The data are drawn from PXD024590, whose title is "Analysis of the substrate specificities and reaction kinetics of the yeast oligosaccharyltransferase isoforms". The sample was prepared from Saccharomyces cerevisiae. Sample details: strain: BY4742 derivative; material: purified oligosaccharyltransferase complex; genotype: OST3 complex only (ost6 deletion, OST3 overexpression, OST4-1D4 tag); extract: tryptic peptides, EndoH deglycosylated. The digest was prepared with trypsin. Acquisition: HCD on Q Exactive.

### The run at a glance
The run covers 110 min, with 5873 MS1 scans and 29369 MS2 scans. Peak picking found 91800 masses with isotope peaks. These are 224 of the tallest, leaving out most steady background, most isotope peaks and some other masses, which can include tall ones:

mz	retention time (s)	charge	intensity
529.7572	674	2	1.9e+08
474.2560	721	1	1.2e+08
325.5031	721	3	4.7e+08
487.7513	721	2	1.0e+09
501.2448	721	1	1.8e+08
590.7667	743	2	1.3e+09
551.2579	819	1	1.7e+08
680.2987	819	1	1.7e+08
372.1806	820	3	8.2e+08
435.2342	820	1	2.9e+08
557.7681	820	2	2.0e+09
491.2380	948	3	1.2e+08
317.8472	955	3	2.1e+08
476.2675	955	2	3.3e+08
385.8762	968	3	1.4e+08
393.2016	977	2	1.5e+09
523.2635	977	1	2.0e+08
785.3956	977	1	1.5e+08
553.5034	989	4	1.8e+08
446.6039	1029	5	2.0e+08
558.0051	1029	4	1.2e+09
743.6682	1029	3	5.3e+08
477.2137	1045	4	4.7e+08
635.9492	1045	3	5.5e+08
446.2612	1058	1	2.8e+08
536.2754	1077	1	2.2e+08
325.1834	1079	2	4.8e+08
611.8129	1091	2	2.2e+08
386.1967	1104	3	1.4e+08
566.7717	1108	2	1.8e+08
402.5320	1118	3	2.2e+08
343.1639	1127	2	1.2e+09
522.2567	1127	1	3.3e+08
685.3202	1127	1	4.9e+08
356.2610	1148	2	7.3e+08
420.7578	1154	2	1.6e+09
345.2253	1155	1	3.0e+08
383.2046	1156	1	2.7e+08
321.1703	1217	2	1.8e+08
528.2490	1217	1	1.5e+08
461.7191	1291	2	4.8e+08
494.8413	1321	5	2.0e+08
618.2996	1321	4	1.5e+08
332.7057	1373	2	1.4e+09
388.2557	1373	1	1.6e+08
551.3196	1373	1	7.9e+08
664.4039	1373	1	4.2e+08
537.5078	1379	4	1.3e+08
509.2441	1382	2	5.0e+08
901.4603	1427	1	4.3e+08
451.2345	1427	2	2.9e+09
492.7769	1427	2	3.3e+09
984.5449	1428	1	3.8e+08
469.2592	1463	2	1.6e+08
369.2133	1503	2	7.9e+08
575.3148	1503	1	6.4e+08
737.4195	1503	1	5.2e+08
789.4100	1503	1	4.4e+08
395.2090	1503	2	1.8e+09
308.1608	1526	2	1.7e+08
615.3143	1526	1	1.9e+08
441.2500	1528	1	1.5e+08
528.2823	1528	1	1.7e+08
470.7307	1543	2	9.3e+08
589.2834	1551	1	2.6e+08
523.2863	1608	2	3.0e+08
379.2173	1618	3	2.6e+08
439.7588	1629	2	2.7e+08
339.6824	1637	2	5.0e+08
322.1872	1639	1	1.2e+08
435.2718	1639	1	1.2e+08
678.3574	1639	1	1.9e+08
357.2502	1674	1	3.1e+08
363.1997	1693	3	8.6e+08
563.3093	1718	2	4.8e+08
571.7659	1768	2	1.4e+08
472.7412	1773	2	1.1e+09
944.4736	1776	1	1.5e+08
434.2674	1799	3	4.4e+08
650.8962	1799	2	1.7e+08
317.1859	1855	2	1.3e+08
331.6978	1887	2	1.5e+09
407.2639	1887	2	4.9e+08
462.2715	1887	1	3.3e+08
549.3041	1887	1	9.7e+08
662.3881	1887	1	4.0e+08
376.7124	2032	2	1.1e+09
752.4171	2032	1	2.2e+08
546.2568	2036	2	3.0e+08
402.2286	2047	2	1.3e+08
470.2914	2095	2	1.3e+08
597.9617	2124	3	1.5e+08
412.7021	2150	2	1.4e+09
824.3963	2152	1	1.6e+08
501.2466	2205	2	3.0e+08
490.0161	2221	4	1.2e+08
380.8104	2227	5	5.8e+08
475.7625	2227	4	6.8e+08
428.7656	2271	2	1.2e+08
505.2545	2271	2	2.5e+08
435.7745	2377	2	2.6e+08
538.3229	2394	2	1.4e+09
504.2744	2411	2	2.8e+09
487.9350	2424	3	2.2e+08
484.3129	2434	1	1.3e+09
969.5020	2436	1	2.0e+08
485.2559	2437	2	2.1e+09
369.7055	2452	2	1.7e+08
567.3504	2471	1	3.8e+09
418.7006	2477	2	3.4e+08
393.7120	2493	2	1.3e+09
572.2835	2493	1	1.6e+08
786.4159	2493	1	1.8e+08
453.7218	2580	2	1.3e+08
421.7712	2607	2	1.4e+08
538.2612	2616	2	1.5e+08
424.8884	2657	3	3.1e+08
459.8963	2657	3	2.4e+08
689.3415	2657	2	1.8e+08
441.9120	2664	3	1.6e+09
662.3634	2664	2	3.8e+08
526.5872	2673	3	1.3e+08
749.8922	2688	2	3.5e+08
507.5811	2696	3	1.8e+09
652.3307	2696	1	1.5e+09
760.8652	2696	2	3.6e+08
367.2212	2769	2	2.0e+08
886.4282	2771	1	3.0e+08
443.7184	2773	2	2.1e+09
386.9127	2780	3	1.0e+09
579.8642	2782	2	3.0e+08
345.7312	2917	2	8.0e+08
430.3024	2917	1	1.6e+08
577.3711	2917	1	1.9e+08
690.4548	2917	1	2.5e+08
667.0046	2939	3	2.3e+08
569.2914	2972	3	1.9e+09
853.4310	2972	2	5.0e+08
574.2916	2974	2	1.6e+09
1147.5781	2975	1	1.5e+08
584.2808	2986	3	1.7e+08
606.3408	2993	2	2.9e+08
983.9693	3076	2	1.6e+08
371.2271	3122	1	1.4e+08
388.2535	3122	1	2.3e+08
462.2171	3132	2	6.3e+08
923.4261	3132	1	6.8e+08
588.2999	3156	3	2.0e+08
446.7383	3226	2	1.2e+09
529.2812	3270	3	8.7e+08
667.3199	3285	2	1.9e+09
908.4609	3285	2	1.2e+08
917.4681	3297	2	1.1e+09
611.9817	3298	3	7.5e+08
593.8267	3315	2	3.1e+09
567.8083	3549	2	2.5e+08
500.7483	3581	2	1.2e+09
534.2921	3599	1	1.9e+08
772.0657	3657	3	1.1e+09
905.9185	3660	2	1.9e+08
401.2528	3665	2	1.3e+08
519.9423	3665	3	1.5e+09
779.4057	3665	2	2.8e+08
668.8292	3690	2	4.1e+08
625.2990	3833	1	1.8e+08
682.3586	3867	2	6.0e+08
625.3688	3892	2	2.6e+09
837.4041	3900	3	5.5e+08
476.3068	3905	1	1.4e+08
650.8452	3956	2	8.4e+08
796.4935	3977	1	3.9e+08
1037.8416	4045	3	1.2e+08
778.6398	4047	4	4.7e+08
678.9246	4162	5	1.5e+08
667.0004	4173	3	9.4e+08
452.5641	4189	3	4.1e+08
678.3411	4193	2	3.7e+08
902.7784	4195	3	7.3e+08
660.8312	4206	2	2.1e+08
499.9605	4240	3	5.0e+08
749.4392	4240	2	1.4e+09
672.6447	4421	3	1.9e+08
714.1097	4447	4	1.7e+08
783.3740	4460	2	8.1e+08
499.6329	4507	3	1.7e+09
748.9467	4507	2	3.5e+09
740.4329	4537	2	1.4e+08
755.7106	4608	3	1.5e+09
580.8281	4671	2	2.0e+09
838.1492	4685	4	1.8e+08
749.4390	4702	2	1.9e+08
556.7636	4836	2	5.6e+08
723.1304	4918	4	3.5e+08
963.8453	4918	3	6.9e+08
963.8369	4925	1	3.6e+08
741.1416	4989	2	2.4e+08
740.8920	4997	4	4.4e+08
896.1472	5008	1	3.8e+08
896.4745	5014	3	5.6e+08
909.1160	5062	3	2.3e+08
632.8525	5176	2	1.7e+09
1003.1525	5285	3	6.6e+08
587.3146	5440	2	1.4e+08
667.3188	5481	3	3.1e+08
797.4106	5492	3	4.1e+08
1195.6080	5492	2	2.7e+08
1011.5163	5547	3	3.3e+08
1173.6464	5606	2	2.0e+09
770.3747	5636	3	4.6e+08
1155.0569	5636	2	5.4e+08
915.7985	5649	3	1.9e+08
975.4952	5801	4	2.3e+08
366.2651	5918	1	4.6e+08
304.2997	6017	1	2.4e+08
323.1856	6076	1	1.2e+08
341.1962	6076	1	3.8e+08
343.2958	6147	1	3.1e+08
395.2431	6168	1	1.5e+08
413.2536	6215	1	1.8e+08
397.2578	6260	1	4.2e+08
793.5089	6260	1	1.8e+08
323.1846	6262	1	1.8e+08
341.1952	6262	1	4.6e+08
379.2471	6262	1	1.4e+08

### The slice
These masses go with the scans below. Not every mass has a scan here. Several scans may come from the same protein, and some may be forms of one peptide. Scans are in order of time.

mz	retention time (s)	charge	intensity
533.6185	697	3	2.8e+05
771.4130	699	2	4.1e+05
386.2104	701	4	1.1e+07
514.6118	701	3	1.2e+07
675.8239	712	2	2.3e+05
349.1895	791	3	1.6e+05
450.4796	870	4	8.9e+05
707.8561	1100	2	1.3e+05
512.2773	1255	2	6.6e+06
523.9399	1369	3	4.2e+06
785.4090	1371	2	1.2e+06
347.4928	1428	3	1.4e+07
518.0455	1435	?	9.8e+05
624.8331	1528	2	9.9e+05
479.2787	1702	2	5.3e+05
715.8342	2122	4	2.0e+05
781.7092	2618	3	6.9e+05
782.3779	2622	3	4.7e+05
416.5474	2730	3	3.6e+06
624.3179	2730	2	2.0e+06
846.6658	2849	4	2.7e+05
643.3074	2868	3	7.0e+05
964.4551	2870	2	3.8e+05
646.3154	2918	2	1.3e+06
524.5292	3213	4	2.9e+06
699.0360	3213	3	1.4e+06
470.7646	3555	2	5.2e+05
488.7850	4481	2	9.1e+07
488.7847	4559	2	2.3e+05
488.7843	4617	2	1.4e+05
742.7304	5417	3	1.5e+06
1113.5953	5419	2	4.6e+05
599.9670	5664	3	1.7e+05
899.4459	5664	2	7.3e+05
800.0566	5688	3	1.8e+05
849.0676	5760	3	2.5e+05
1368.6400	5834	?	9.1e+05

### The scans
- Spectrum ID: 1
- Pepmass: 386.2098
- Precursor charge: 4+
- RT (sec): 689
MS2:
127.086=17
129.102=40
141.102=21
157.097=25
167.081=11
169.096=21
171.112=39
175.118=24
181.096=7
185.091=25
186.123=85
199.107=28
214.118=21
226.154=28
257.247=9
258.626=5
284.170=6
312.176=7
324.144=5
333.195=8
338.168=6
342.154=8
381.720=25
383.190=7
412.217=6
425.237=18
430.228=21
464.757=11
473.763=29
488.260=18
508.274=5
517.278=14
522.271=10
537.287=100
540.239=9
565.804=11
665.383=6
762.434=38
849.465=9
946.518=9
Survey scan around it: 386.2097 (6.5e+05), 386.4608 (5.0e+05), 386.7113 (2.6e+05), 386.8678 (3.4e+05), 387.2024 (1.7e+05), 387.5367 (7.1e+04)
Ion assignments:
mz,ion
175.118,y1 +R
312.176,y2 +H
537.287,y4 +PQ
665.383,y5 +K
333.195,y5++
762.434,y6 +P
381.720,y6++
849.465,y7 +S
425.237,y7++
946.518,y8 +P
473.763,y8++
517.278,y9++ +S
565.804,y10++ +P
214.118,b2 +NV
412.217,b4 +PT
464.757,y8-H2O++
508.274,y9-H2O++
186.123,a2
157.097,int. PS-CO
167.081,int. PS-H2O
171.112,int. PT-CO
181.096,int. PT-H2O
185.091,int. PS
199.107,int. PT
226.154,int. PK
383.190,int. PTPS
Peptide candidates:
  NVPTPSPSPKPQHR, 99%
Protein: Fatty acid elongase 2 (ELO2, P25358)

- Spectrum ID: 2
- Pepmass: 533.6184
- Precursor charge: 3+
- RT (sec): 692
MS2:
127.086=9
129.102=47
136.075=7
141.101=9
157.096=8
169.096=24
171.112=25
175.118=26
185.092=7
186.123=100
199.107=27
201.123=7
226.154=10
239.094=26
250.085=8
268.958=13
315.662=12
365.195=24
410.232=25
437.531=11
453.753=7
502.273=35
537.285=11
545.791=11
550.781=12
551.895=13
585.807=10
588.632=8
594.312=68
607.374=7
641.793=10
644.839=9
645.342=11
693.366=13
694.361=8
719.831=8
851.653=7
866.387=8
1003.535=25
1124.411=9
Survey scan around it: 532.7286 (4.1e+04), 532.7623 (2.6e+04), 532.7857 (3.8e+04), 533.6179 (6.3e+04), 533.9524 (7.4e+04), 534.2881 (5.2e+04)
Relative to scan 1, this peptide measures about 57.02 Da heavier. Recurring here: scan 1's y1 and y4. Moved by the same mass, divided by the ion's charge: that scan's y6++ to 410.232, y7++ to 453.753, y8 to 1003.535, y8++ to 502.273, y9++ to 545.791.
Ion assignments:
mz,ion
175.118,y1 +R
537.285,y4 +PQH
410.232,y6++ +PK[Carbamidomethyl]
453.753,y7++ +S
1003.535,y8 +P
502.273,y8++
545.791,y9++ +S
594.312,y10++ +P
644.839,y11++ +T
693.366,b7
585.807,y10-NH3++
186.123,a2
157.096,int. PS-CO
171.112,int. PT-CO
185.092,int. PS
199.107,int. PT
645.342,int. PK[Carbamidomethyl]PQH
Peptide candidates:
  NVPTPSPSPK[Carbamidomethyl]PQHR, 55%
  NVPTPSPSPKPQH[Carbamidomethyl]R, 15%
The peaks do not settle the modification site.
Protein: Fatty acid elongase 2 (ELO2, P25358), if the peptide is right

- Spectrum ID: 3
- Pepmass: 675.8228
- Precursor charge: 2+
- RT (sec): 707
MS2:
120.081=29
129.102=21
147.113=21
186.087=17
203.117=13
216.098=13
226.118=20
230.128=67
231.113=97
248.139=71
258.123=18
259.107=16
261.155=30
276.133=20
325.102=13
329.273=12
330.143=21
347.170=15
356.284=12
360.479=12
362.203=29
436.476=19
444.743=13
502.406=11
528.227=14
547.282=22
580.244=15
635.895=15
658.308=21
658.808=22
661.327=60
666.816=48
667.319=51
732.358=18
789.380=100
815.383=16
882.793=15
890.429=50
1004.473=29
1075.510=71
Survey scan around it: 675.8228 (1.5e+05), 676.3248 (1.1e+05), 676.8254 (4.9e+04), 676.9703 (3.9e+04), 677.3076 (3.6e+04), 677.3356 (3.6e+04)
Ion assignments:
mz,ion
147.113,y1 +K
261.155,y2 +N
362.203,y3 +T
547.282,y5 +GQ
661.327,y6 +N
732.358,y7 +A
789.380,y8 +G
890.429,y9 +T
1004.473,y10 +N
1075.510,y11 +A
276.133,b2 +QF
347.170,b3 +A
129.102,y1-H2O
258.123,b2-H2O
259.107,b2-NH3
330.143,b3-NH3
248.139,a2
666.816,parent-H2O++
186.087,int. AN
216.098,int. NT
120.081,imm F
667.319,parent-H2O++ isotope
Peptide candidates:
  QFANTGANGQTNK, 99%
Protein: Casein kinase I homolog 2 (YCK2, P23292)

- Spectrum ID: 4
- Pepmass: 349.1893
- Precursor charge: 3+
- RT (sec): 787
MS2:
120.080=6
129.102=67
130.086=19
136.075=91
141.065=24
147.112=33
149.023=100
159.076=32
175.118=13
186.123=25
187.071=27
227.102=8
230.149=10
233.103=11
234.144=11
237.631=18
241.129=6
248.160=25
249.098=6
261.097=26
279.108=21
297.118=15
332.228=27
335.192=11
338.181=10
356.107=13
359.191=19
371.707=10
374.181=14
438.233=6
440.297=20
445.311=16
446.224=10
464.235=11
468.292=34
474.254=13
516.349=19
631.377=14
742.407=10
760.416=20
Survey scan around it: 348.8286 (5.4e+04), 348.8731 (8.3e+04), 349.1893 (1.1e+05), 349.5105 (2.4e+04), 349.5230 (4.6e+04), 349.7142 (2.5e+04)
Ion assignments:
mz,ion
147.112,y1 +K
332.228,y3 +GK
445.311,y4 +L
516.349,y5 +A
631.377,y6 +D
760.416,y7 +E
130.086,y1-NH3
742.407,y7-H2O
371.707,y7-H2O++
129.102,a2
Peptide candidates:
  VGEEDALGKK, 99%
Protein: Probable DNA-binding protein SNT1 (SNT1, P25357)

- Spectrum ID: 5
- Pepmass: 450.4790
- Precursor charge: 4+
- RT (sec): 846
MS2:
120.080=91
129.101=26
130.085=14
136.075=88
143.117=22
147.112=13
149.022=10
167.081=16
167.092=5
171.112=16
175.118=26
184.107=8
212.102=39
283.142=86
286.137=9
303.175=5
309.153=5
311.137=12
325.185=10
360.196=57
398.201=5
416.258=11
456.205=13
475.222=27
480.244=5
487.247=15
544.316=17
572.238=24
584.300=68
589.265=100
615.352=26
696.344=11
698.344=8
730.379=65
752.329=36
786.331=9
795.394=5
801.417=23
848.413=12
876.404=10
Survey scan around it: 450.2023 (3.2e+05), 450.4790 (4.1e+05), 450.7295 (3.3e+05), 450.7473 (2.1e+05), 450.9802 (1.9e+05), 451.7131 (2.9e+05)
Ion assignments:
mz,ion
147.112,y1 +K
487.247,y4 +PNE
584.300,y5 +P
698.344,y6 +N
795.394,y7 +P
398.201,y7++
129.101,y1-H2O
130.085,y1-NH3
696.344,b13-H2O++
309.153,int. PNP
325.185,int. PNL
136.075,imm Y
Peptide candidates:
  KPNLHGYGHPNPPNEK, 90%
Protein: Casein kinase I homolog 2 (YCK2, P23292) (or a close relative)
Likely interfering peptide: VADAQIQR, charge 2, m/z 450.75; its peaks: b2 171.112, y1 175.118, b3 286.137, y2 303.175, y3 416.258, y4 544.316, y5 615.352, y6 730.379, y7 801.417

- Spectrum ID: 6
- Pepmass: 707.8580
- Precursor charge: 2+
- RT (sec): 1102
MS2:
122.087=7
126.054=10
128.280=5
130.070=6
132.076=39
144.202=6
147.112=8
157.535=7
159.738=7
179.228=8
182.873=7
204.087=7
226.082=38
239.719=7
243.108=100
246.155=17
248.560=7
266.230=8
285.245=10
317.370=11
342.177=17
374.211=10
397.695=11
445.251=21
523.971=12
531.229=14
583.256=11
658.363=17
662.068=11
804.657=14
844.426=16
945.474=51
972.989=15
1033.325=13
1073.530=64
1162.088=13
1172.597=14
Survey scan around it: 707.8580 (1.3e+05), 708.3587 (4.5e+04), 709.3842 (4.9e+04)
Ion assignments: no assignments
Peptide candidates: no peptide assigned

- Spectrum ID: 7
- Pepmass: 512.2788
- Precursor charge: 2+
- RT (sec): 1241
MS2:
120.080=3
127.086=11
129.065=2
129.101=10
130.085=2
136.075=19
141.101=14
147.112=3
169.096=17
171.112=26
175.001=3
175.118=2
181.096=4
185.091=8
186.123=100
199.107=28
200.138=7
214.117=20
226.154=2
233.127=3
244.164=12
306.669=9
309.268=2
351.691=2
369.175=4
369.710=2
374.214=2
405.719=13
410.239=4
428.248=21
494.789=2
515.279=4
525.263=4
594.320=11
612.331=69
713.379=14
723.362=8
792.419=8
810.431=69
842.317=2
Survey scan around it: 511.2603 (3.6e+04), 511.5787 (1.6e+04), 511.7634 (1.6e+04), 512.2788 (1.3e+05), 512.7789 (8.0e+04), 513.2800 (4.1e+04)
Against scan 1, this peptide measures about 518.27 Da lighter. Shared peaks include scan 1's b2. Moved by the same mass, divided by the ion's charge: that scan's y5 to 147.112 (y1 here), y6 to 244.164 (y2 here), y8 to 428.248 (y4 here), y10++ to 306.669 (y6++ here).
Ion assignments:
mz,ion
147.112,y1 +K
244.164,y2 +P
428.248,y4 +PS
515.279,y5 +S
612.331,y6 +P
306.669,y6++
713.379,y7 +T
810.431,y8 +P
405.719,y8++
214.117,b2 +NV
129.101,y1-H2O
130.085,y1-NH3
226.154,y2-H2O
410.239,y4-H2O
594.320,y6-H2O
792.419,y8-H2O
186.123,a2
171.112,int. PT-CO
181.096,int. PT-H2O
185.091,int. PS
199.107,int. PT
369.175,int. PSPS
Peptide candidates:
  NVPTPSPSPK, 99%
Protein: Fatty acid elongase 2 (ELO2, P25358)

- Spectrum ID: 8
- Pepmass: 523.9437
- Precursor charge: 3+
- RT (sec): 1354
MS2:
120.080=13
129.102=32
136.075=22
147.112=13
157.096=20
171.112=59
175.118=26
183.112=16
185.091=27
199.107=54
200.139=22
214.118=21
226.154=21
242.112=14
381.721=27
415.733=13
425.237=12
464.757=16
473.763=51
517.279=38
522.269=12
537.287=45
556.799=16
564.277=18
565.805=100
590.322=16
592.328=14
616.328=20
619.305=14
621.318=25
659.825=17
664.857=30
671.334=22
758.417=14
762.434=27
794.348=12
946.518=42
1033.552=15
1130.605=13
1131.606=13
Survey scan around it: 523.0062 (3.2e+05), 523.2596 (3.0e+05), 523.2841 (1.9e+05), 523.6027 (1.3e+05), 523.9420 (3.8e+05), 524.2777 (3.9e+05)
Relative to scan 1, the neutral mass is about 28.00 Da heavier. Recurring here: scan 1's y1, y4, y6, y6++, y7++, y8 and y8++. Shifted by that mass: scan 1's b2 to 242.112.
Ion assignments:
mz,ion
175.118,y1 +R
537.287,y4 +PQH
762.434,y6 +PK
381.721,y6++
425.237,y7++ +S
946.518,y8 +P
473.763,y8++
1033.552,y9 +S
616.328,y11++ +TP
664.857,y12++ +P
242.112,b2 +[Formyl]-NV
464.757,y8-H2O++
214.118,a2
157.096,int. PS-CO
171.112,int. PT-CO
185.091,int. PS
199.107,int. PT
226.154,int. PK
Peptide candidates:
  [Formyl]-NVPTPSPSPKPQHR, 85%
Protein: Fatty acid elongase 2 (ELO2, P25358)

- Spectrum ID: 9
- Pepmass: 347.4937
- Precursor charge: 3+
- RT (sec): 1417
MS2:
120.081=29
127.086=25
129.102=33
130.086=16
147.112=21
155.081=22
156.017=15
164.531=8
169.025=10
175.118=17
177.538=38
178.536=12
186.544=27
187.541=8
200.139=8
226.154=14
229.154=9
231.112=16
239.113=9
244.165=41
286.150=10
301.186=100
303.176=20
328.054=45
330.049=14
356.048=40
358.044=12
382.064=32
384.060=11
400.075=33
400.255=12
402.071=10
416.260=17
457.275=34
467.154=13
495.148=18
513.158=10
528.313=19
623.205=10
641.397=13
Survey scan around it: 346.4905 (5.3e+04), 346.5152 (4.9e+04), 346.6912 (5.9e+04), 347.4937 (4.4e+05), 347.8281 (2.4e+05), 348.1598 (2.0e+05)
Ion assignments:
mz,ion
147.112,y1 +K
244.165,y2 +P
301.186,y3 +G
231.112,y4++ +C[Carbamidomethyl]
129.102,y1-H2O
130.086,y1-NH3
226.154,y2-H2O
Peptide candidates:
  [Acetyl]-YM[Oxidation]ARC[Carbamidomethyl]GPK, 75%
Protein: Mitochondrial 15S rRNA processing factor CCM1 (CCM1, P48237), if the peptide is right

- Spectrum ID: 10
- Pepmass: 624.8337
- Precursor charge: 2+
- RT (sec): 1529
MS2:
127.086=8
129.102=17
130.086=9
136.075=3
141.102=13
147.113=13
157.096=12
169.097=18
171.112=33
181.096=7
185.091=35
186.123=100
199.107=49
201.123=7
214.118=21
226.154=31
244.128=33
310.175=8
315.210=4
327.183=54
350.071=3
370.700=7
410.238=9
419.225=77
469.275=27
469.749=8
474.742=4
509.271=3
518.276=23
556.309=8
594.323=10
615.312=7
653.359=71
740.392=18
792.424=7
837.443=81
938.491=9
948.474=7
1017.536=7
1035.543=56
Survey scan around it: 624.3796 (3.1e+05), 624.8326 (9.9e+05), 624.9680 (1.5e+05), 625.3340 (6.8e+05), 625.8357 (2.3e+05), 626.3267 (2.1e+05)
Compared with scan 7, this peptide measures about 225.11 Da heavier. Recurring here: scan 7's b2. Shifted by that mass, divided by the ion's charge: that scan's y2 to 469.275 (y4 here), y4 to 653.359 (y6 here), y5 to 740.392 (y7 here), y6 to 837.443 (y8 here), y6++ to 419.225 (y8++ here).
Ion assignments:
mz,ion
244.128,y2 +PQ
469.275,y4 +PK
556.309,y5 +S
653.359,y6 +P
327.183,y6++
740.392,y7 +S
370.700,y7++
837.443,y8 +P
419.225,y8++
938.491,y9 +T
469.749,y9++
1035.543,y10 +P
518.276,y10++
214.118,b2 +NV
509.271,b5 +PTP
1017.536,y10-H2O
186.123,a2
157.096,int. PS-CO
171.112,int. PT-CO
181.096,int. PT-H2O
185.091,int. PS
199.107,int. PT
226.154,int. PK
410.238,int. PSPK
594.323,int. PSPSPK
Peptide candidates:
  NVPTPSPSPKPQ, 99%
Protein: Fatty acid elongase 2 (ELO2, P25358)

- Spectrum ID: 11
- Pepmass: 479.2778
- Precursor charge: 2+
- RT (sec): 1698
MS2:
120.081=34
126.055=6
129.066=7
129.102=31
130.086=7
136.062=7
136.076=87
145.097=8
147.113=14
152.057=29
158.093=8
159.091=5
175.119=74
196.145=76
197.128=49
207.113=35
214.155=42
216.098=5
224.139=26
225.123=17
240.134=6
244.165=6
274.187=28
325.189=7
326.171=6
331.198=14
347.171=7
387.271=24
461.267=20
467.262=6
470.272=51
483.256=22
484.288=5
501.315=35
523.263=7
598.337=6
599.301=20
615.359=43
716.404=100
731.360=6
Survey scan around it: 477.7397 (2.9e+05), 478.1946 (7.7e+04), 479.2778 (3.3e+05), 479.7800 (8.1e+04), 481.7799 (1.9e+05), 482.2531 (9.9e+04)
Ion assignments:
mz,ion
175.119,y1 +R
274.187,y2 +V
387.271,y3 +L
501.315,y4 +N
615.359,y5 +N
716.404,y6 +T
158.093,y1-NH3
484.288,y4-NH3
598.337,y5-NH3
224.139,b2-H2O
225.123,b2-NH3
325.189,b3-H2O
326.171,b3-NH3
214.155,a2
470.272,parent-H2O++
216.098,int. TN
Peptide candidates:
  QLTNNLVR, 99%
Protein: Protein transport protein SEC20 (SEC20, P28791)

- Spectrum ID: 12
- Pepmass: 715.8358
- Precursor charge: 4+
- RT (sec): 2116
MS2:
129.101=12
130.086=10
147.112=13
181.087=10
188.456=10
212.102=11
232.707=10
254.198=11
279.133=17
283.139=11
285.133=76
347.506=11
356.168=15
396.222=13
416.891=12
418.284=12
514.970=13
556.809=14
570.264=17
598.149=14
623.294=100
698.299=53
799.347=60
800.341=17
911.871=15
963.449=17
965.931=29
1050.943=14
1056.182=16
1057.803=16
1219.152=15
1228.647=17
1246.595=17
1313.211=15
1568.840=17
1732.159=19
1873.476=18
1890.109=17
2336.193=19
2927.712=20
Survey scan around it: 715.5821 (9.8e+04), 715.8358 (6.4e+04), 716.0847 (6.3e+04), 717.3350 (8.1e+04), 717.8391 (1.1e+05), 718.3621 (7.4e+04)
Ion assignments:
mz,ion
147.112,y1 +K
698.299,y6
799.347,y7 +T
285.133,b2 +FH
356.168,b3 +A
570.264,b5 +VD
129.101,y1-H2O
130.086,y1-NH3
965.931,b18-NH3++
Peptide candidates:
  FHAVDYDKLHQGTSSSSSLTSTSM[Oxidation]EK isolated at M+1, 90%
Protein: Protein transport protein SEC20 (SEC20, P28791)

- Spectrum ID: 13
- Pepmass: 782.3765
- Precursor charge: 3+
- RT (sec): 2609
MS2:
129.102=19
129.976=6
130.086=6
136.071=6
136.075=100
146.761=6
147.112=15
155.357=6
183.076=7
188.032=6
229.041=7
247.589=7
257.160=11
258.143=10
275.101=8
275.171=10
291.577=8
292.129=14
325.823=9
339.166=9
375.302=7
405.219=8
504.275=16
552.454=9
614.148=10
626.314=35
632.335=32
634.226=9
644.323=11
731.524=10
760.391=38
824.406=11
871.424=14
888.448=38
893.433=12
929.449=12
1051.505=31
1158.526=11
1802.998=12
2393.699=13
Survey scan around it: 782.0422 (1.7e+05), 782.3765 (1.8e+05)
Ion assignments:
mz,ion
147.112,y1 +K
275.171,y2 +Q
504.275,y4 +TQ
632.335,y5 +Q
760.391,y6 +Q
888.448,y7 +Q
1051.505,y8 +Y
644.323,b6
929.449,b9 +PTS
129.102,y1-H2O
130.086,y1-NH3
257.160,y2-H2O
258.143,y2-NH3
871.424,y7-NH3
183.076,b2-H2O
626.314,b6-H2O
824.406,b8-H2O
292.129,int. YQ
136.075,imm Y
Peptide candidates:
  EASKLDPTSYEAYQQQTQQK isolated at M+2, 99%
Protein: Casein kinase I homolog 2 (YCK2, P23292)

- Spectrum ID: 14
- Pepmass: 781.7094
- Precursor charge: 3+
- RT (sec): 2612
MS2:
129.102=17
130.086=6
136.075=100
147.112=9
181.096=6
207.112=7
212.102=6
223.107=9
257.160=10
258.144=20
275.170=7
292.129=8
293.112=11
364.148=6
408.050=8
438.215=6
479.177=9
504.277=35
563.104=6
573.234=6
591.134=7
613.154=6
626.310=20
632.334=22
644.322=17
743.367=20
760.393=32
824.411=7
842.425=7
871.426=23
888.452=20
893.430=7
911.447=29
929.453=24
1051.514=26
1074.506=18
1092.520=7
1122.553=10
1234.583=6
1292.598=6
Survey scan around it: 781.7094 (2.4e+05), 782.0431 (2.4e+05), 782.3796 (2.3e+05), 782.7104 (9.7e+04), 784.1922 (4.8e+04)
Ion assignments:
mz,ion
147.112,y1 +K
275.170,y2 +Q
504.277,y4 +TQ
632.334,y5 +Q
760.393,y6 +Q
888.452,y7 +Q
1051.514,y8 +Y
1122.553,y9 +A
644.322,b6
842.425,b8 +PT
929.453,b9 +S
1092.520,b10 +Y
1292.598,b12 +EA
129.102,y1-H2O
130.086,y1-NH3
257.160,y2-H2O
258.144,y2-NH3
743.367,y6-NH3
871.426,y7-NH3
824.411,b8-H2O
911.447,b9-H2O
1074.506,b10-H2O
292.129,int. YQ
293.112,int. YE
364.148,int. YEA
136.075,imm Y
Peptide candidates:
  EASKLDPTSYEAYQQQTQQK, 99%
Protein: Casein kinase I homolog 2 (YCK2, P23292)

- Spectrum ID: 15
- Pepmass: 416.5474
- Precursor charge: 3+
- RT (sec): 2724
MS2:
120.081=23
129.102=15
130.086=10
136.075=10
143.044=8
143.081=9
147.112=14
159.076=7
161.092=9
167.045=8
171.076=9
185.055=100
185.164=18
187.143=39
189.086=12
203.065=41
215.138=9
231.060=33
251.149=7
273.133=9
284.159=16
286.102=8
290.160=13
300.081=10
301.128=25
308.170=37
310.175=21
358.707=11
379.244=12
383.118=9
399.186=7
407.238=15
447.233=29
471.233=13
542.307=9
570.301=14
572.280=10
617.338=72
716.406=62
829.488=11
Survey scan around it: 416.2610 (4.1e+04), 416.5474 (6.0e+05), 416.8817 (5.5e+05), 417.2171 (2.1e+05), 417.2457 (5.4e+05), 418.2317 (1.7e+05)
Ion assignments:
mz,ion
147.112,y1 +K
310.175,y2 +Y
447.233,y3 +H
617.338,y5 +GL
716.406,y6 +V
358.707,y6++
829.488,y7 +I
231.060,b2 +DD
129.102,y1-H2O
130.086,y1-NH3
542.307,y4-H2O
300.081,b3-H2O
203.065,a2
161.092,int. ST-CO
171.076,int. ST-H2O
187.143,int. TI-CO
189.086,int. ST
215.138,int. TI
251.149,int. LH
273.133,int. HY-CO
301.128,int. HY
308.170,int. GLH
407.238,int. VGLH
471.233,int. GLHY
136.075,imm Y
Peptide candidates:
  DDSTIVGLHYK, 99%
Protein: Casein kinase I homolog 2 (YCK2, P23292) (or a close relative)

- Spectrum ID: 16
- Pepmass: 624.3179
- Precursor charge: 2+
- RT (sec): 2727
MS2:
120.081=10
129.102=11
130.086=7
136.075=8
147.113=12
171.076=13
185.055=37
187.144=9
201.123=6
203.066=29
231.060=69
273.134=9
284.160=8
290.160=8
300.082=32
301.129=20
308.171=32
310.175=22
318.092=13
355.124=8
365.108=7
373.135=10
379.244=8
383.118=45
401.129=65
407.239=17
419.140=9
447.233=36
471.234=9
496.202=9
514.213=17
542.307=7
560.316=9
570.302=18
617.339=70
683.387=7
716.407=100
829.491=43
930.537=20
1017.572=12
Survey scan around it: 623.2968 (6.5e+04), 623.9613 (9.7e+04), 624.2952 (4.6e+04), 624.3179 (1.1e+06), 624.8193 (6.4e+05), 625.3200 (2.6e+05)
Same neutral mass as scan 15, at another charge and at about the same time. The peaks in common include scan 15's b2, y1, y2, y3, y5, y6 and y7.
Ion assignments:
mz,ion
147.113,y1 +K
310.175,y2 +Y
447.233,y3 +H
560.316,y4 +L
617.339,y5 +G
716.407,y6 +V
829.491,y7 +I
930.537,y8 +T
1017.572,y9 +S
231.060,b2 +DD
318.092,b3 +S
419.140,b4 +T
129.102,y1-H2O
130.086,y1-NH3
542.307,y4-H2O
300.082,b3-H2O
401.129,b4-H2O
514.213,b5-H2O
203.066,a2
273.134,int. HY-CO
301.129,int. HY
308.171,int. GLH
407.239,int. VGLH
471.234,int. GLHY
136.075,imm Y
Peptide candidates:
  DDSTIVGLHYK, 99%
Protein: Casein kinase I homolog 2 (YCK2, P23292) (or a close relative)

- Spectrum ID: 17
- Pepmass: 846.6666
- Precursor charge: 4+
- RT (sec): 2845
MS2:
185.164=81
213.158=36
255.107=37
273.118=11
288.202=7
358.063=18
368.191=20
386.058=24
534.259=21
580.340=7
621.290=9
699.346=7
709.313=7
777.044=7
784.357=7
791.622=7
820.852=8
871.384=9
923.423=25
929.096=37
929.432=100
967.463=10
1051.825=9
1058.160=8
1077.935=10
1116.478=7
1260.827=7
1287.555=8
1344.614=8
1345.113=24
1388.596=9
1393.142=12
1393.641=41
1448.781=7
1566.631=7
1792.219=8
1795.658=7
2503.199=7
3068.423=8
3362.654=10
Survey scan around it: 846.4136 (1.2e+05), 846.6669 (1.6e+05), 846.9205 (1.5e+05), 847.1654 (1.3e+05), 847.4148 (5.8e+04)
Ion assignments:
mz,ion
534.259,y5
621.290,y6 +S
784.357,y7 +Y
871.384,y8 +S
1116.478,y11 +SSA
1287.555,y13 +GN
1388.596,y14 +T
1344.614,y26++
1393.142,y27++ +P
929.096,y27+++
213.158,b2 +LV
580.340,b6-H2O
185.164,a2
255.107,int. NGT-H2O
273.118,int. NGT
929.432,y27+++ isotope
1345.113,y26++ isotope
1393.641,y27++ isotope
Peptide candidates:
  LVNGTLPPSLHVSSNLNHNTGNSSASYSGSQSR isolated at M+1, 70%
  LVNGTLPPSLHVSSNLNHN[Deamidated]TGNSSASYSGSQSR, 10%
Either deamidation, or the instrument picked a heavier isotope.
Protein: Casein kinase I homolog 2 (YCK2, P23292)

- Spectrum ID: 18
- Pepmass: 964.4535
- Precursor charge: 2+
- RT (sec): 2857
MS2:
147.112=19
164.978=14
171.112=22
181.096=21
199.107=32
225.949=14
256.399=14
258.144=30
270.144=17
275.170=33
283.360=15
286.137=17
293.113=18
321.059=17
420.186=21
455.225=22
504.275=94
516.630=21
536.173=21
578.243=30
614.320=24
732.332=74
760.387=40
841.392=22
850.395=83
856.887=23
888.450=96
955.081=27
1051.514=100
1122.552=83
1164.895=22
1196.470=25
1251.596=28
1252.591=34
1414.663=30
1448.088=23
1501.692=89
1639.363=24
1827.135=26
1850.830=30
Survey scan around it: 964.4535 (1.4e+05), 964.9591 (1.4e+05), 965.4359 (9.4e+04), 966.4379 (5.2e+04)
Compared with scan 14, this peptide measures about 415.21 Da lighter. Shared peaks include scan 14's y1, y2, y4, y6, y7, y8 and y9.
Ion assignments:
mz,ion
147.112,y1 +K
275.170,y2 +Q
504.275,y4 +TQ
760.387,y6 +QQ
888.450,y7 +Q
1051.514,y8 +Y
1122.552,y9 +A
1251.596,y10 +E
1414.663,y11 +Y
1501.692,y12 +S
850.395,y14++ +PT
258.144,y2-NH3
614.320,y5-H2O
841.392,y14-H2O++
171.112,int. PT-CO
181.096,int. PT-H2O
199.107,int. PT
286.137,int. PTS
293.113,int. YE
420.186,int. YQQ
578.243,int. PTSYE
1252.591,y10 isotope
Peptide candidates:
  LDPTSYEAYQQQTQQK, 99%
Protein: Casein kinase I homolog 2 (YCK2, P23292)

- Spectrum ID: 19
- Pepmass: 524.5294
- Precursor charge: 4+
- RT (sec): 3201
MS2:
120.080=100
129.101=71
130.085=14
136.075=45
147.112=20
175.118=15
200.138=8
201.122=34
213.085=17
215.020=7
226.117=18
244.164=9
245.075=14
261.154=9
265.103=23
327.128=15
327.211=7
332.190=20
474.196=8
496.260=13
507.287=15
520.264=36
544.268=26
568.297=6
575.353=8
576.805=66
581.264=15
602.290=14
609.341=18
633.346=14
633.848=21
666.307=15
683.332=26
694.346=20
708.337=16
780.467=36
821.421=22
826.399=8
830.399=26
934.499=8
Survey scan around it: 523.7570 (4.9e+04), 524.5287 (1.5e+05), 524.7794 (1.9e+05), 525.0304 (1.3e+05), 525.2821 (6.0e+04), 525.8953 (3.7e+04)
Ion assignments:
mz,ion
147.112,y1 +K
261.154,y2 +N
332.190,y3 +A
544.268,y5 +PD
826.399,y8 +PGQ
520.264,y10++ +GR
576.805,y11++ +I
633.346,y12++ +L
821.421,y15++ +DNF
683.332,b6
830.399,b7 +F
129.101,y1-H2O
130.085,y1-NH3
568.297,y11-NH3++
666.307,b6-NH3
201.122,a2
213.085,int. PD
226.117,int. QP
327.128,int. PDN
327.211,int. IGR
474.196,int. PDNF
120.080,imm F
633.848,y12++ isotope
Peptide candidates:
  DIKPDNFLIGRPGQPDANK, 99%
Protein: Casein kinase I homolog 2 (YCK2, P23292)

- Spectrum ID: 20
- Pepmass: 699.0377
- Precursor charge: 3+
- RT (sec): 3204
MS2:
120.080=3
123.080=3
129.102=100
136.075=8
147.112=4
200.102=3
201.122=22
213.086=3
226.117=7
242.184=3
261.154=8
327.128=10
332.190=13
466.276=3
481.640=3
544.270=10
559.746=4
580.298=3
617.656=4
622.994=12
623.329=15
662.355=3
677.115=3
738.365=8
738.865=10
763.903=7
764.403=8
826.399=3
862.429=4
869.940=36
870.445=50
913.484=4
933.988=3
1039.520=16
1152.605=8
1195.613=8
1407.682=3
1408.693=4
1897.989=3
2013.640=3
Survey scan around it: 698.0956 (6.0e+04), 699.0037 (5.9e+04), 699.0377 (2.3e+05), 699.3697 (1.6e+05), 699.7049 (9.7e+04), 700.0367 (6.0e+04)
Same neutral mass as scan 19, in a different charge state and at about the same time. Shared peaks include that scan's y1, y2, y3, y5 and y8.
Ion assignments:
mz,ion
147.112,y1 +K
261.154,y2 +N
332.190,y3 +A
544.270,y5 +PD
826.399,y8 +PGQ
1039.520,y10 +GR
1152.605,y11 +I
763.903,y14++ +NFL
869.940,y16++ +PD
580.298,y16+++
933.988,y17++ +K
622.994,y17+++
129.102,y1-H2O
201.122,a2
327.128,int. PDN
120.080,imm F
623.329,y17+++ isotope
764.403,y14++ isotope
870.445,y16++ isotope
Peptide candidates:
  DIKPDNFLIGRPGQPDANK, 99%
Protein: Casein kinase I homolog 2 (YCK2, P23292)

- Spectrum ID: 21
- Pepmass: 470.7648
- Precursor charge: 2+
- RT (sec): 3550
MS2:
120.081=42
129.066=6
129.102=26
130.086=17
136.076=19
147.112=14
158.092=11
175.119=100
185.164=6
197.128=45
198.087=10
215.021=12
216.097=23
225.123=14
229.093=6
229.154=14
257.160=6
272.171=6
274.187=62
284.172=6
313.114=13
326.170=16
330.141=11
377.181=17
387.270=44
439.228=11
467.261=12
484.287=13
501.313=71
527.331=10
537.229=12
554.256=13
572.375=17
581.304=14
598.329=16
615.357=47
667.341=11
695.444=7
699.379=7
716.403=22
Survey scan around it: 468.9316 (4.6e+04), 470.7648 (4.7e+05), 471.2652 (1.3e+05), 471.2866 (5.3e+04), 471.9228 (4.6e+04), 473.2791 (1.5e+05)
Relative to scan 11, this peptide measures about 17.03 Da lighter. Shared peaks include scan 11's y1, y2, y3, y4, y5 and y6.
Ion assignments:
mz,ion
175.119,y1 +R
274.187,y2 +V
387.270,y3 +L
501.313,y4 +N
615.357,y5 +N
716.403,y6 +T
225.123,b2 +[Gln->pyro-Glu]-QL
326.170,b3 +T
554.256,b5 +NN
667.341,b6 +L
158.092,y1-NH3
257.160,y2-NH3
484.287,y4-NH3
598.329,y5-NH3
699.379,y6-NH3
537.229,b5-NH3
197.128,a2
198.087,int. TN-H2O
216.097,int. TN
229.093,int. NN
330.141,int. TNN
Peptide candidates:
  [Gln->pyro-Glu]-QLTNNLVR, 99%
Protein: Protein transport protein SEC20 (SEC20, P28791)

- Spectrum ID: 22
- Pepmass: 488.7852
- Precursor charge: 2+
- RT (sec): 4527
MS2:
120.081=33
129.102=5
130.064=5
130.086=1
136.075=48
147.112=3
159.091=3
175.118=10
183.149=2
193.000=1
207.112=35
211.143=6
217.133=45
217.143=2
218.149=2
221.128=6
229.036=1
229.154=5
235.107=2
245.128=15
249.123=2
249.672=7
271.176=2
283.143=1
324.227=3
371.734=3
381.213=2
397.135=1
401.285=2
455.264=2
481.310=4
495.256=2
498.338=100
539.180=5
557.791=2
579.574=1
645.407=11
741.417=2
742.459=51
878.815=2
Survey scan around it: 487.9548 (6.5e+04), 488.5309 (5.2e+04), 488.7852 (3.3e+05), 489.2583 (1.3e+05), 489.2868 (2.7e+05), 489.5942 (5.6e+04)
Ion assignments:
mz,ion
175.118,y1 +R
401.285,y3 +LL
498.338,y4 +P
249.672,y4++
645.407,y5 +F
271.176,y2-NH3
481.310,y4-NH3
324.227,int. PLL
120.081,imm F
Peptide candidates:
  SLMFPLLR, 60%
Protein: UPF0508 protein YJL181W (YJL181W, P46987), if the peptide is right

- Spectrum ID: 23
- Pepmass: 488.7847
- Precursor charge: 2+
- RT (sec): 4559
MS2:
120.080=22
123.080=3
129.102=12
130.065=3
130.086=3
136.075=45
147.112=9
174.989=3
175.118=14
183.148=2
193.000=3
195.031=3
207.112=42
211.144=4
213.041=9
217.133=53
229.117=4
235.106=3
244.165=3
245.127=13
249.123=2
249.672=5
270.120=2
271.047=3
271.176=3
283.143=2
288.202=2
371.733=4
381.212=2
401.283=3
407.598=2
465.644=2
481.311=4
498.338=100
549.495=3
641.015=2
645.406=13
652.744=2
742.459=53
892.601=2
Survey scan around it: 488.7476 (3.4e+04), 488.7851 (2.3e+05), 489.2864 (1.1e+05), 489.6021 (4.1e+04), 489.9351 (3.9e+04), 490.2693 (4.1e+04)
Ion assignments:
mz,ion
175.118,y1 +R
288.202,y2 +L
401.283,y3 +L
498.338,y4 +P
249.672,y4++
645.406,y5 +F
271.176,y2-NH3
481.311,y4-NH3
120.080,imm F
Peptide candidates:
  SLMFPLLR, 90%
Protein: UPF0508 protein YJL181W (YJL181W, P46987)

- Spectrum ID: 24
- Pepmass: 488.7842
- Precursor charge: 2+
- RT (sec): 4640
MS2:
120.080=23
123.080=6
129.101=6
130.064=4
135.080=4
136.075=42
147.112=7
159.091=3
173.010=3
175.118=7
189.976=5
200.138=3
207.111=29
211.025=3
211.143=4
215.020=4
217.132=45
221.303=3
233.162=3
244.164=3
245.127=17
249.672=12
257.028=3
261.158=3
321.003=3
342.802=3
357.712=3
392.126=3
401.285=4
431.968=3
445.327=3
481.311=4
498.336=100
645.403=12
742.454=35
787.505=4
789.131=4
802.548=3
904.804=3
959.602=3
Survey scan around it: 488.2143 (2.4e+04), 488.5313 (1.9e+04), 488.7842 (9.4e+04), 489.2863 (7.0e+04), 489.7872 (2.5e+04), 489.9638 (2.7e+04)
The same precursor as scan 23. Shared peaks include scan 23's y1, y3, y4, y4++ and y5.
Ion assignments:
mz,ion
175.118,y1 +R
401.285,y3 +LL
498.336,y4 +P
249.672,y4++
645.403,y5 +F
481.311,y4-NH3
120.080,imm F
Peptide candidates:
  SLMFPLLR, 50%
Protein: UPF0508 protein YJL181W (YJL181W, P46987), if the peptide is right

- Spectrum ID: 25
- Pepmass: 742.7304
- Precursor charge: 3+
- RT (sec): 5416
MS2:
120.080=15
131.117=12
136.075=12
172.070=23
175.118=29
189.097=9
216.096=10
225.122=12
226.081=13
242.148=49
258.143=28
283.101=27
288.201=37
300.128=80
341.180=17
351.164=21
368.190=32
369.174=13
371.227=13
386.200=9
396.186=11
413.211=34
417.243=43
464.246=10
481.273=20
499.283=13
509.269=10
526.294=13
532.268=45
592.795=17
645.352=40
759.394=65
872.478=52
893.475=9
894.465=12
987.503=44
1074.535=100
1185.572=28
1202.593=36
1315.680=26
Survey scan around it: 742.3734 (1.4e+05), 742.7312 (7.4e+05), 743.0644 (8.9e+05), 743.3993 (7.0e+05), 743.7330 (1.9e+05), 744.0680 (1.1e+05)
Ion assignments:
mz,ion
175.118,y1 +R
288.201,y2 +L
417.243,y3 +E
532.268,y4 +D
645.352,y5 +L
759.394,y6 +N
872.478,y7 +L
987.503,y8 +D
1074.535,y9 +S
1202.593,y10 +Q
1315.680,y11 +L
172.070,b2 +GN
300.128,b3 +Q
413.211,b4 +I
526.294,b5 +L
1185.572,y10-NH3
592.795,y10-H2O++
283.101,b3-NH3
396.186,b4-NH3
509.269,b5-NH3
893.475,b9-H2O
894.465,b9-NH3
216.096,int. QS
242.148,int. QI
258.143,int. SGI
371.227,int. SGIL
386.200,int. LQSG
Peptide candidates:
  GNQILQSGILQSDLNLDELR, 99%
Protein: Protein transport protein SEC20 (SEC20, P28791)

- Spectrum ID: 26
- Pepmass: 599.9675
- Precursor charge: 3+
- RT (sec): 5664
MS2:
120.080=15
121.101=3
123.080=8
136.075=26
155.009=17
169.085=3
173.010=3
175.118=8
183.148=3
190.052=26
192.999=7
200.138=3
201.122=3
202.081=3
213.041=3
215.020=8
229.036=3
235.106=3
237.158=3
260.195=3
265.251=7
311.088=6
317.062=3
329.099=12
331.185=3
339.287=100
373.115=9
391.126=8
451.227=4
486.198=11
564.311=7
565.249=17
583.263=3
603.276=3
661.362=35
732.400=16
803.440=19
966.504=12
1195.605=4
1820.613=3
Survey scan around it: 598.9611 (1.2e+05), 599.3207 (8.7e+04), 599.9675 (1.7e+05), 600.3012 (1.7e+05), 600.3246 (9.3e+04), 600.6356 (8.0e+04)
Ion assignments:
mz,ion
175.118,y1 +R
451.227,y3 +FE
564.311,y4 +L
661.362,y5 +P
331.185,y5++
732.400,y6 +A
803.440,y7 +A
966.504,y8 +Y
1195.605,y10 +TQ
190.052,b1 +[Acetyl]-M[Oxidation]
391.126,b3 +NS
603.276,b5 +LV
373.115,b3-H2O
486.198,b4-H2O
201.122,int. SL
202.081,int. NS
235.106,int. YA
120.080,imm F
136.075,imm Y
Peptide candidates:
  [Acetyl]-M[Oxidation]NSLVTQYAAPLFER, 99%
Protein: Fatty acid elongase 2 (ELO2, P25358)

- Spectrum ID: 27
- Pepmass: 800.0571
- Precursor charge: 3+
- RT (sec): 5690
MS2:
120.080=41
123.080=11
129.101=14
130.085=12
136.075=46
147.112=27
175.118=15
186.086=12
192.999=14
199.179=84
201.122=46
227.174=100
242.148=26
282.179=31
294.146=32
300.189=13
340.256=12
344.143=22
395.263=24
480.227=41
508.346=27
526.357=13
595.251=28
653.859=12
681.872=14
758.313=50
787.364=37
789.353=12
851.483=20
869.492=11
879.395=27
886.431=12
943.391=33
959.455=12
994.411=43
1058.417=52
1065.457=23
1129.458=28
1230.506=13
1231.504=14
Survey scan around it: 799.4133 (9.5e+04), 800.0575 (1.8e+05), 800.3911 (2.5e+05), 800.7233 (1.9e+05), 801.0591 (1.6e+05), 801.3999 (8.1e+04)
Ion assignments:
mz,ion
147.112,y1 +K
294.146,y2 +M[Oxidation]
480.227,y3 +W
595.251,y4 +D
758.313,y5 +Y
943.391,y7 +GQ
1058.417,y8 +D
1129.458,y9 +A
1230.506,y10 +T
227.174,b2 +LL
340.256,b3 +L
526.357,b5 +SV
869.492,b8 +LDD
129.101,y1-H2O
130.085,y1-NH3
879.395,y7-CH4SO
1065.457,y9-CH4SO
508.346,b5-H2O
851.483,b8-H2O
199.179,a2
186.086,int. GQ
201.122,int. LS
282.179,int. LSV-H2O
300.189,int. LSV
344.143,int. LDD
136.075,imm Y
1231.504,y10 isotope
Peptide candidates:
  LLLSVLDDLGETADGQYDWM[Oxidation]K, 99%
Protein: Casein kinase I homolog 2 (YCK2, P23292) (or a close relative)

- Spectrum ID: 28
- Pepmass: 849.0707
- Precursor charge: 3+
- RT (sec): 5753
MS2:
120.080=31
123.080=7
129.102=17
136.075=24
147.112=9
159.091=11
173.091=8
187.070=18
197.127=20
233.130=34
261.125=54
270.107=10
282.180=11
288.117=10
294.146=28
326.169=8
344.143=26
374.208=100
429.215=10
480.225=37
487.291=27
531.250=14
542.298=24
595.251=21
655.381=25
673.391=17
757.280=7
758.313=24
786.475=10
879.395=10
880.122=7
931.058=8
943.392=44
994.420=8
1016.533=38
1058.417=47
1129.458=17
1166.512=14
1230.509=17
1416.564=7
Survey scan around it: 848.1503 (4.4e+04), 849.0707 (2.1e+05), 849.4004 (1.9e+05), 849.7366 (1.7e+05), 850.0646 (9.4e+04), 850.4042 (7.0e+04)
Relative to scan 27, the neutral mass is about 147.04 Da heavier. The peaks in common include scan 27's y2, y3, y4, y5, y7, y8, y9 and y10. Moved by the same mass: that scan's b2 to 374.208 (b3 here), b3 to 487.291 (b4 here), b5 to 673.391 (b6 here), b8 to 1016.533 (b9 here).
Ion assignments:
mz,ion
147.112,y1 +K
294.146,y2 +M[Oxidation]
480.225,y3 +W
595.251,y4 +D
758.313,y5 +Y
943.392,y7 +GQ
1058.417,y8 +D
1129.458,y9 +A
1230.509,y10 +T
1416.564,y12 +GE
261.125,b2 +M[Oxidation]L
374.208,b3 +L
487.291,b4 +L
673.391,b6 +SV
786.475,b7 +L
1016.533,b9 +DD
129.102,y1-H2O
531.250,y4-CH4SO
879.395,y7-CH4SO
994.420,y8-CH4SO
1166.512,y10-CH4SO
197.127,b2-CH4SO
655.381,b6-H2O
233.130,a2
173.091,int. TA
187.070,int. GE
270.107,int. GET-H2O
288.117,int. GET
344.143,int. LDD
136.075,imm Y
159.091,imm W
Peptide candidates:
  M[Oxidation]LLLSVLDDLGETADGQYDWM[Oxidation]K, 99%
Protein: Casein kinase I homolog 2 (YCK2, P23292)

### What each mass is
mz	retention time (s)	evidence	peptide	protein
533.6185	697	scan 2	NVPTPSPSPK[Carbamidomethyl]PQHR (uncertain)	ELO2, if the peptide is right
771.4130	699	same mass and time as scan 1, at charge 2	NVPTPSPSPKPQHR	ELO2
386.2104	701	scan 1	NVPTPSPSPKPQHR	ELO2
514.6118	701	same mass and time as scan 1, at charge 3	NVPTPSPSPKPQHR	ELO2
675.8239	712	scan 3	QFANTGANGQTNK	YCK2
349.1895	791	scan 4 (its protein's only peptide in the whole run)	VGEEDALGKK	SNT1 (rests on one peptide)
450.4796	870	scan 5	KPNLHGYGHPNPPNEK	YCK2 (or a close relative)
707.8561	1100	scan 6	unknown	-
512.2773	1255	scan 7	NVPTPSPSPK	ELO2
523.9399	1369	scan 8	[Formyl]-NVPTPSPSPKPQHR	ELO2
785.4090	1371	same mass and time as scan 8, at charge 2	[Formyl]-NVPTPSPSPKPQHR	ELO2
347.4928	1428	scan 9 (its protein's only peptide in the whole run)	[Acetyl]-YM[Oxidation]ARC[Carbamidomethyl]GPK (uncertain)	CCM1, if the peptide is right (rests on one peptide)
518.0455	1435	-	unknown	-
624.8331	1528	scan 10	NVPTPSPSPKPQ	ELO2
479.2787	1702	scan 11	QLTNNLVR	SEC20
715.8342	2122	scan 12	FHAVDYDKLHQGTSSSSSLTSTSM[Oxidation]EK isolated at M+1	SEC20
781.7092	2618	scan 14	EASKLDPTSYEAYQQQTQQK	YCK2
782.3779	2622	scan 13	EASKLDPTSYEAYQQQTQQK isolated at M+2	YCK2
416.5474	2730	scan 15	DDSTIVGLHYK	YCK2 (or a close relative)
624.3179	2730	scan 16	DDSTIVGLHYK	YCK2 (or a close relative)
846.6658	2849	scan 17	LVNGTLPPSLHVSSNLNHNTGNSSASYSGSQSR isolated at M+1 (uncertain)	YCK2
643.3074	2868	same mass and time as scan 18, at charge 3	LDPTSYEAYQQQTQQK	YCK2
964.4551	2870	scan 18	LDPTSYEAYQQQTQQK	YCK2
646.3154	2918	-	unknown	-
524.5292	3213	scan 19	DIKPDNFLIGRPGQPDANK	YCK2
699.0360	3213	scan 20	DIKPDNFLIGRPGQPDANK	YCK2
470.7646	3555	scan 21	[Gln->pyro-Glu]-QLTNNLVR	SEC20
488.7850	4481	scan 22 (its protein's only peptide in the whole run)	SLMFPLLR (uncertain)	YJL181W, if the peptide is right (rests on one peptide)
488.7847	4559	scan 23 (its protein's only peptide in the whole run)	SLMFPLLR	YJL181W (rests on one peptide)
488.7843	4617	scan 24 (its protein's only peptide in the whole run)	SLMFPLLR (uncertain)	YJL181W, if the peptide is right (rests on one peptide)
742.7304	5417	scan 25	GNQILQSGILQSDLNLDELR	SEC20
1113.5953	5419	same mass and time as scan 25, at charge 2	GNQILQSGILQSDLNLDELR	SEC20
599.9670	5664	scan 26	[Acetyl]-M[Oxidation]NSLVTQYAAPLFER	ELO2
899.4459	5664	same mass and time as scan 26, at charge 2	[Acetyl]-M[Oxidation]NSLVTQYAAPLFER	ELO2
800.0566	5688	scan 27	LLLSVLDDLGETADGQYDWM[Oxidation]K	YCK2 (or a close relative)
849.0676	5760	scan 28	M[Oxidation]LLLSVLDDLGETADGQYDWM[Oxidation]K	YCK2
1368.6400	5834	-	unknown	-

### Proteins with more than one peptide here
- Scans 1, 7, 8, 10 and 26: 4 peptides of Fatty acid elongase 2 (ELO2, P25358). These scans cover residues 1-15 and 331-344 of its 347 residues. Scan 2 may belong here too.
- Scans 3, 5, 13, 14, 15, 16, 17, 18, 19, 20, 27 and 28: 9 peptides of Casein kinase I homolog 2 (YCK2, P23292). These scans cover residues 34-77, 195-213, 340-361, 375-390, 462-481 and 496-508 of its 546 residues. 3 of the peptides could also come from a close relative.
- Scans 11, 12, 21 and 25: 3 peptides of Protein transport protein SEC20 (SEC20, P28791). These scans cover residues 170-195 and 208-235 of its 383 residues.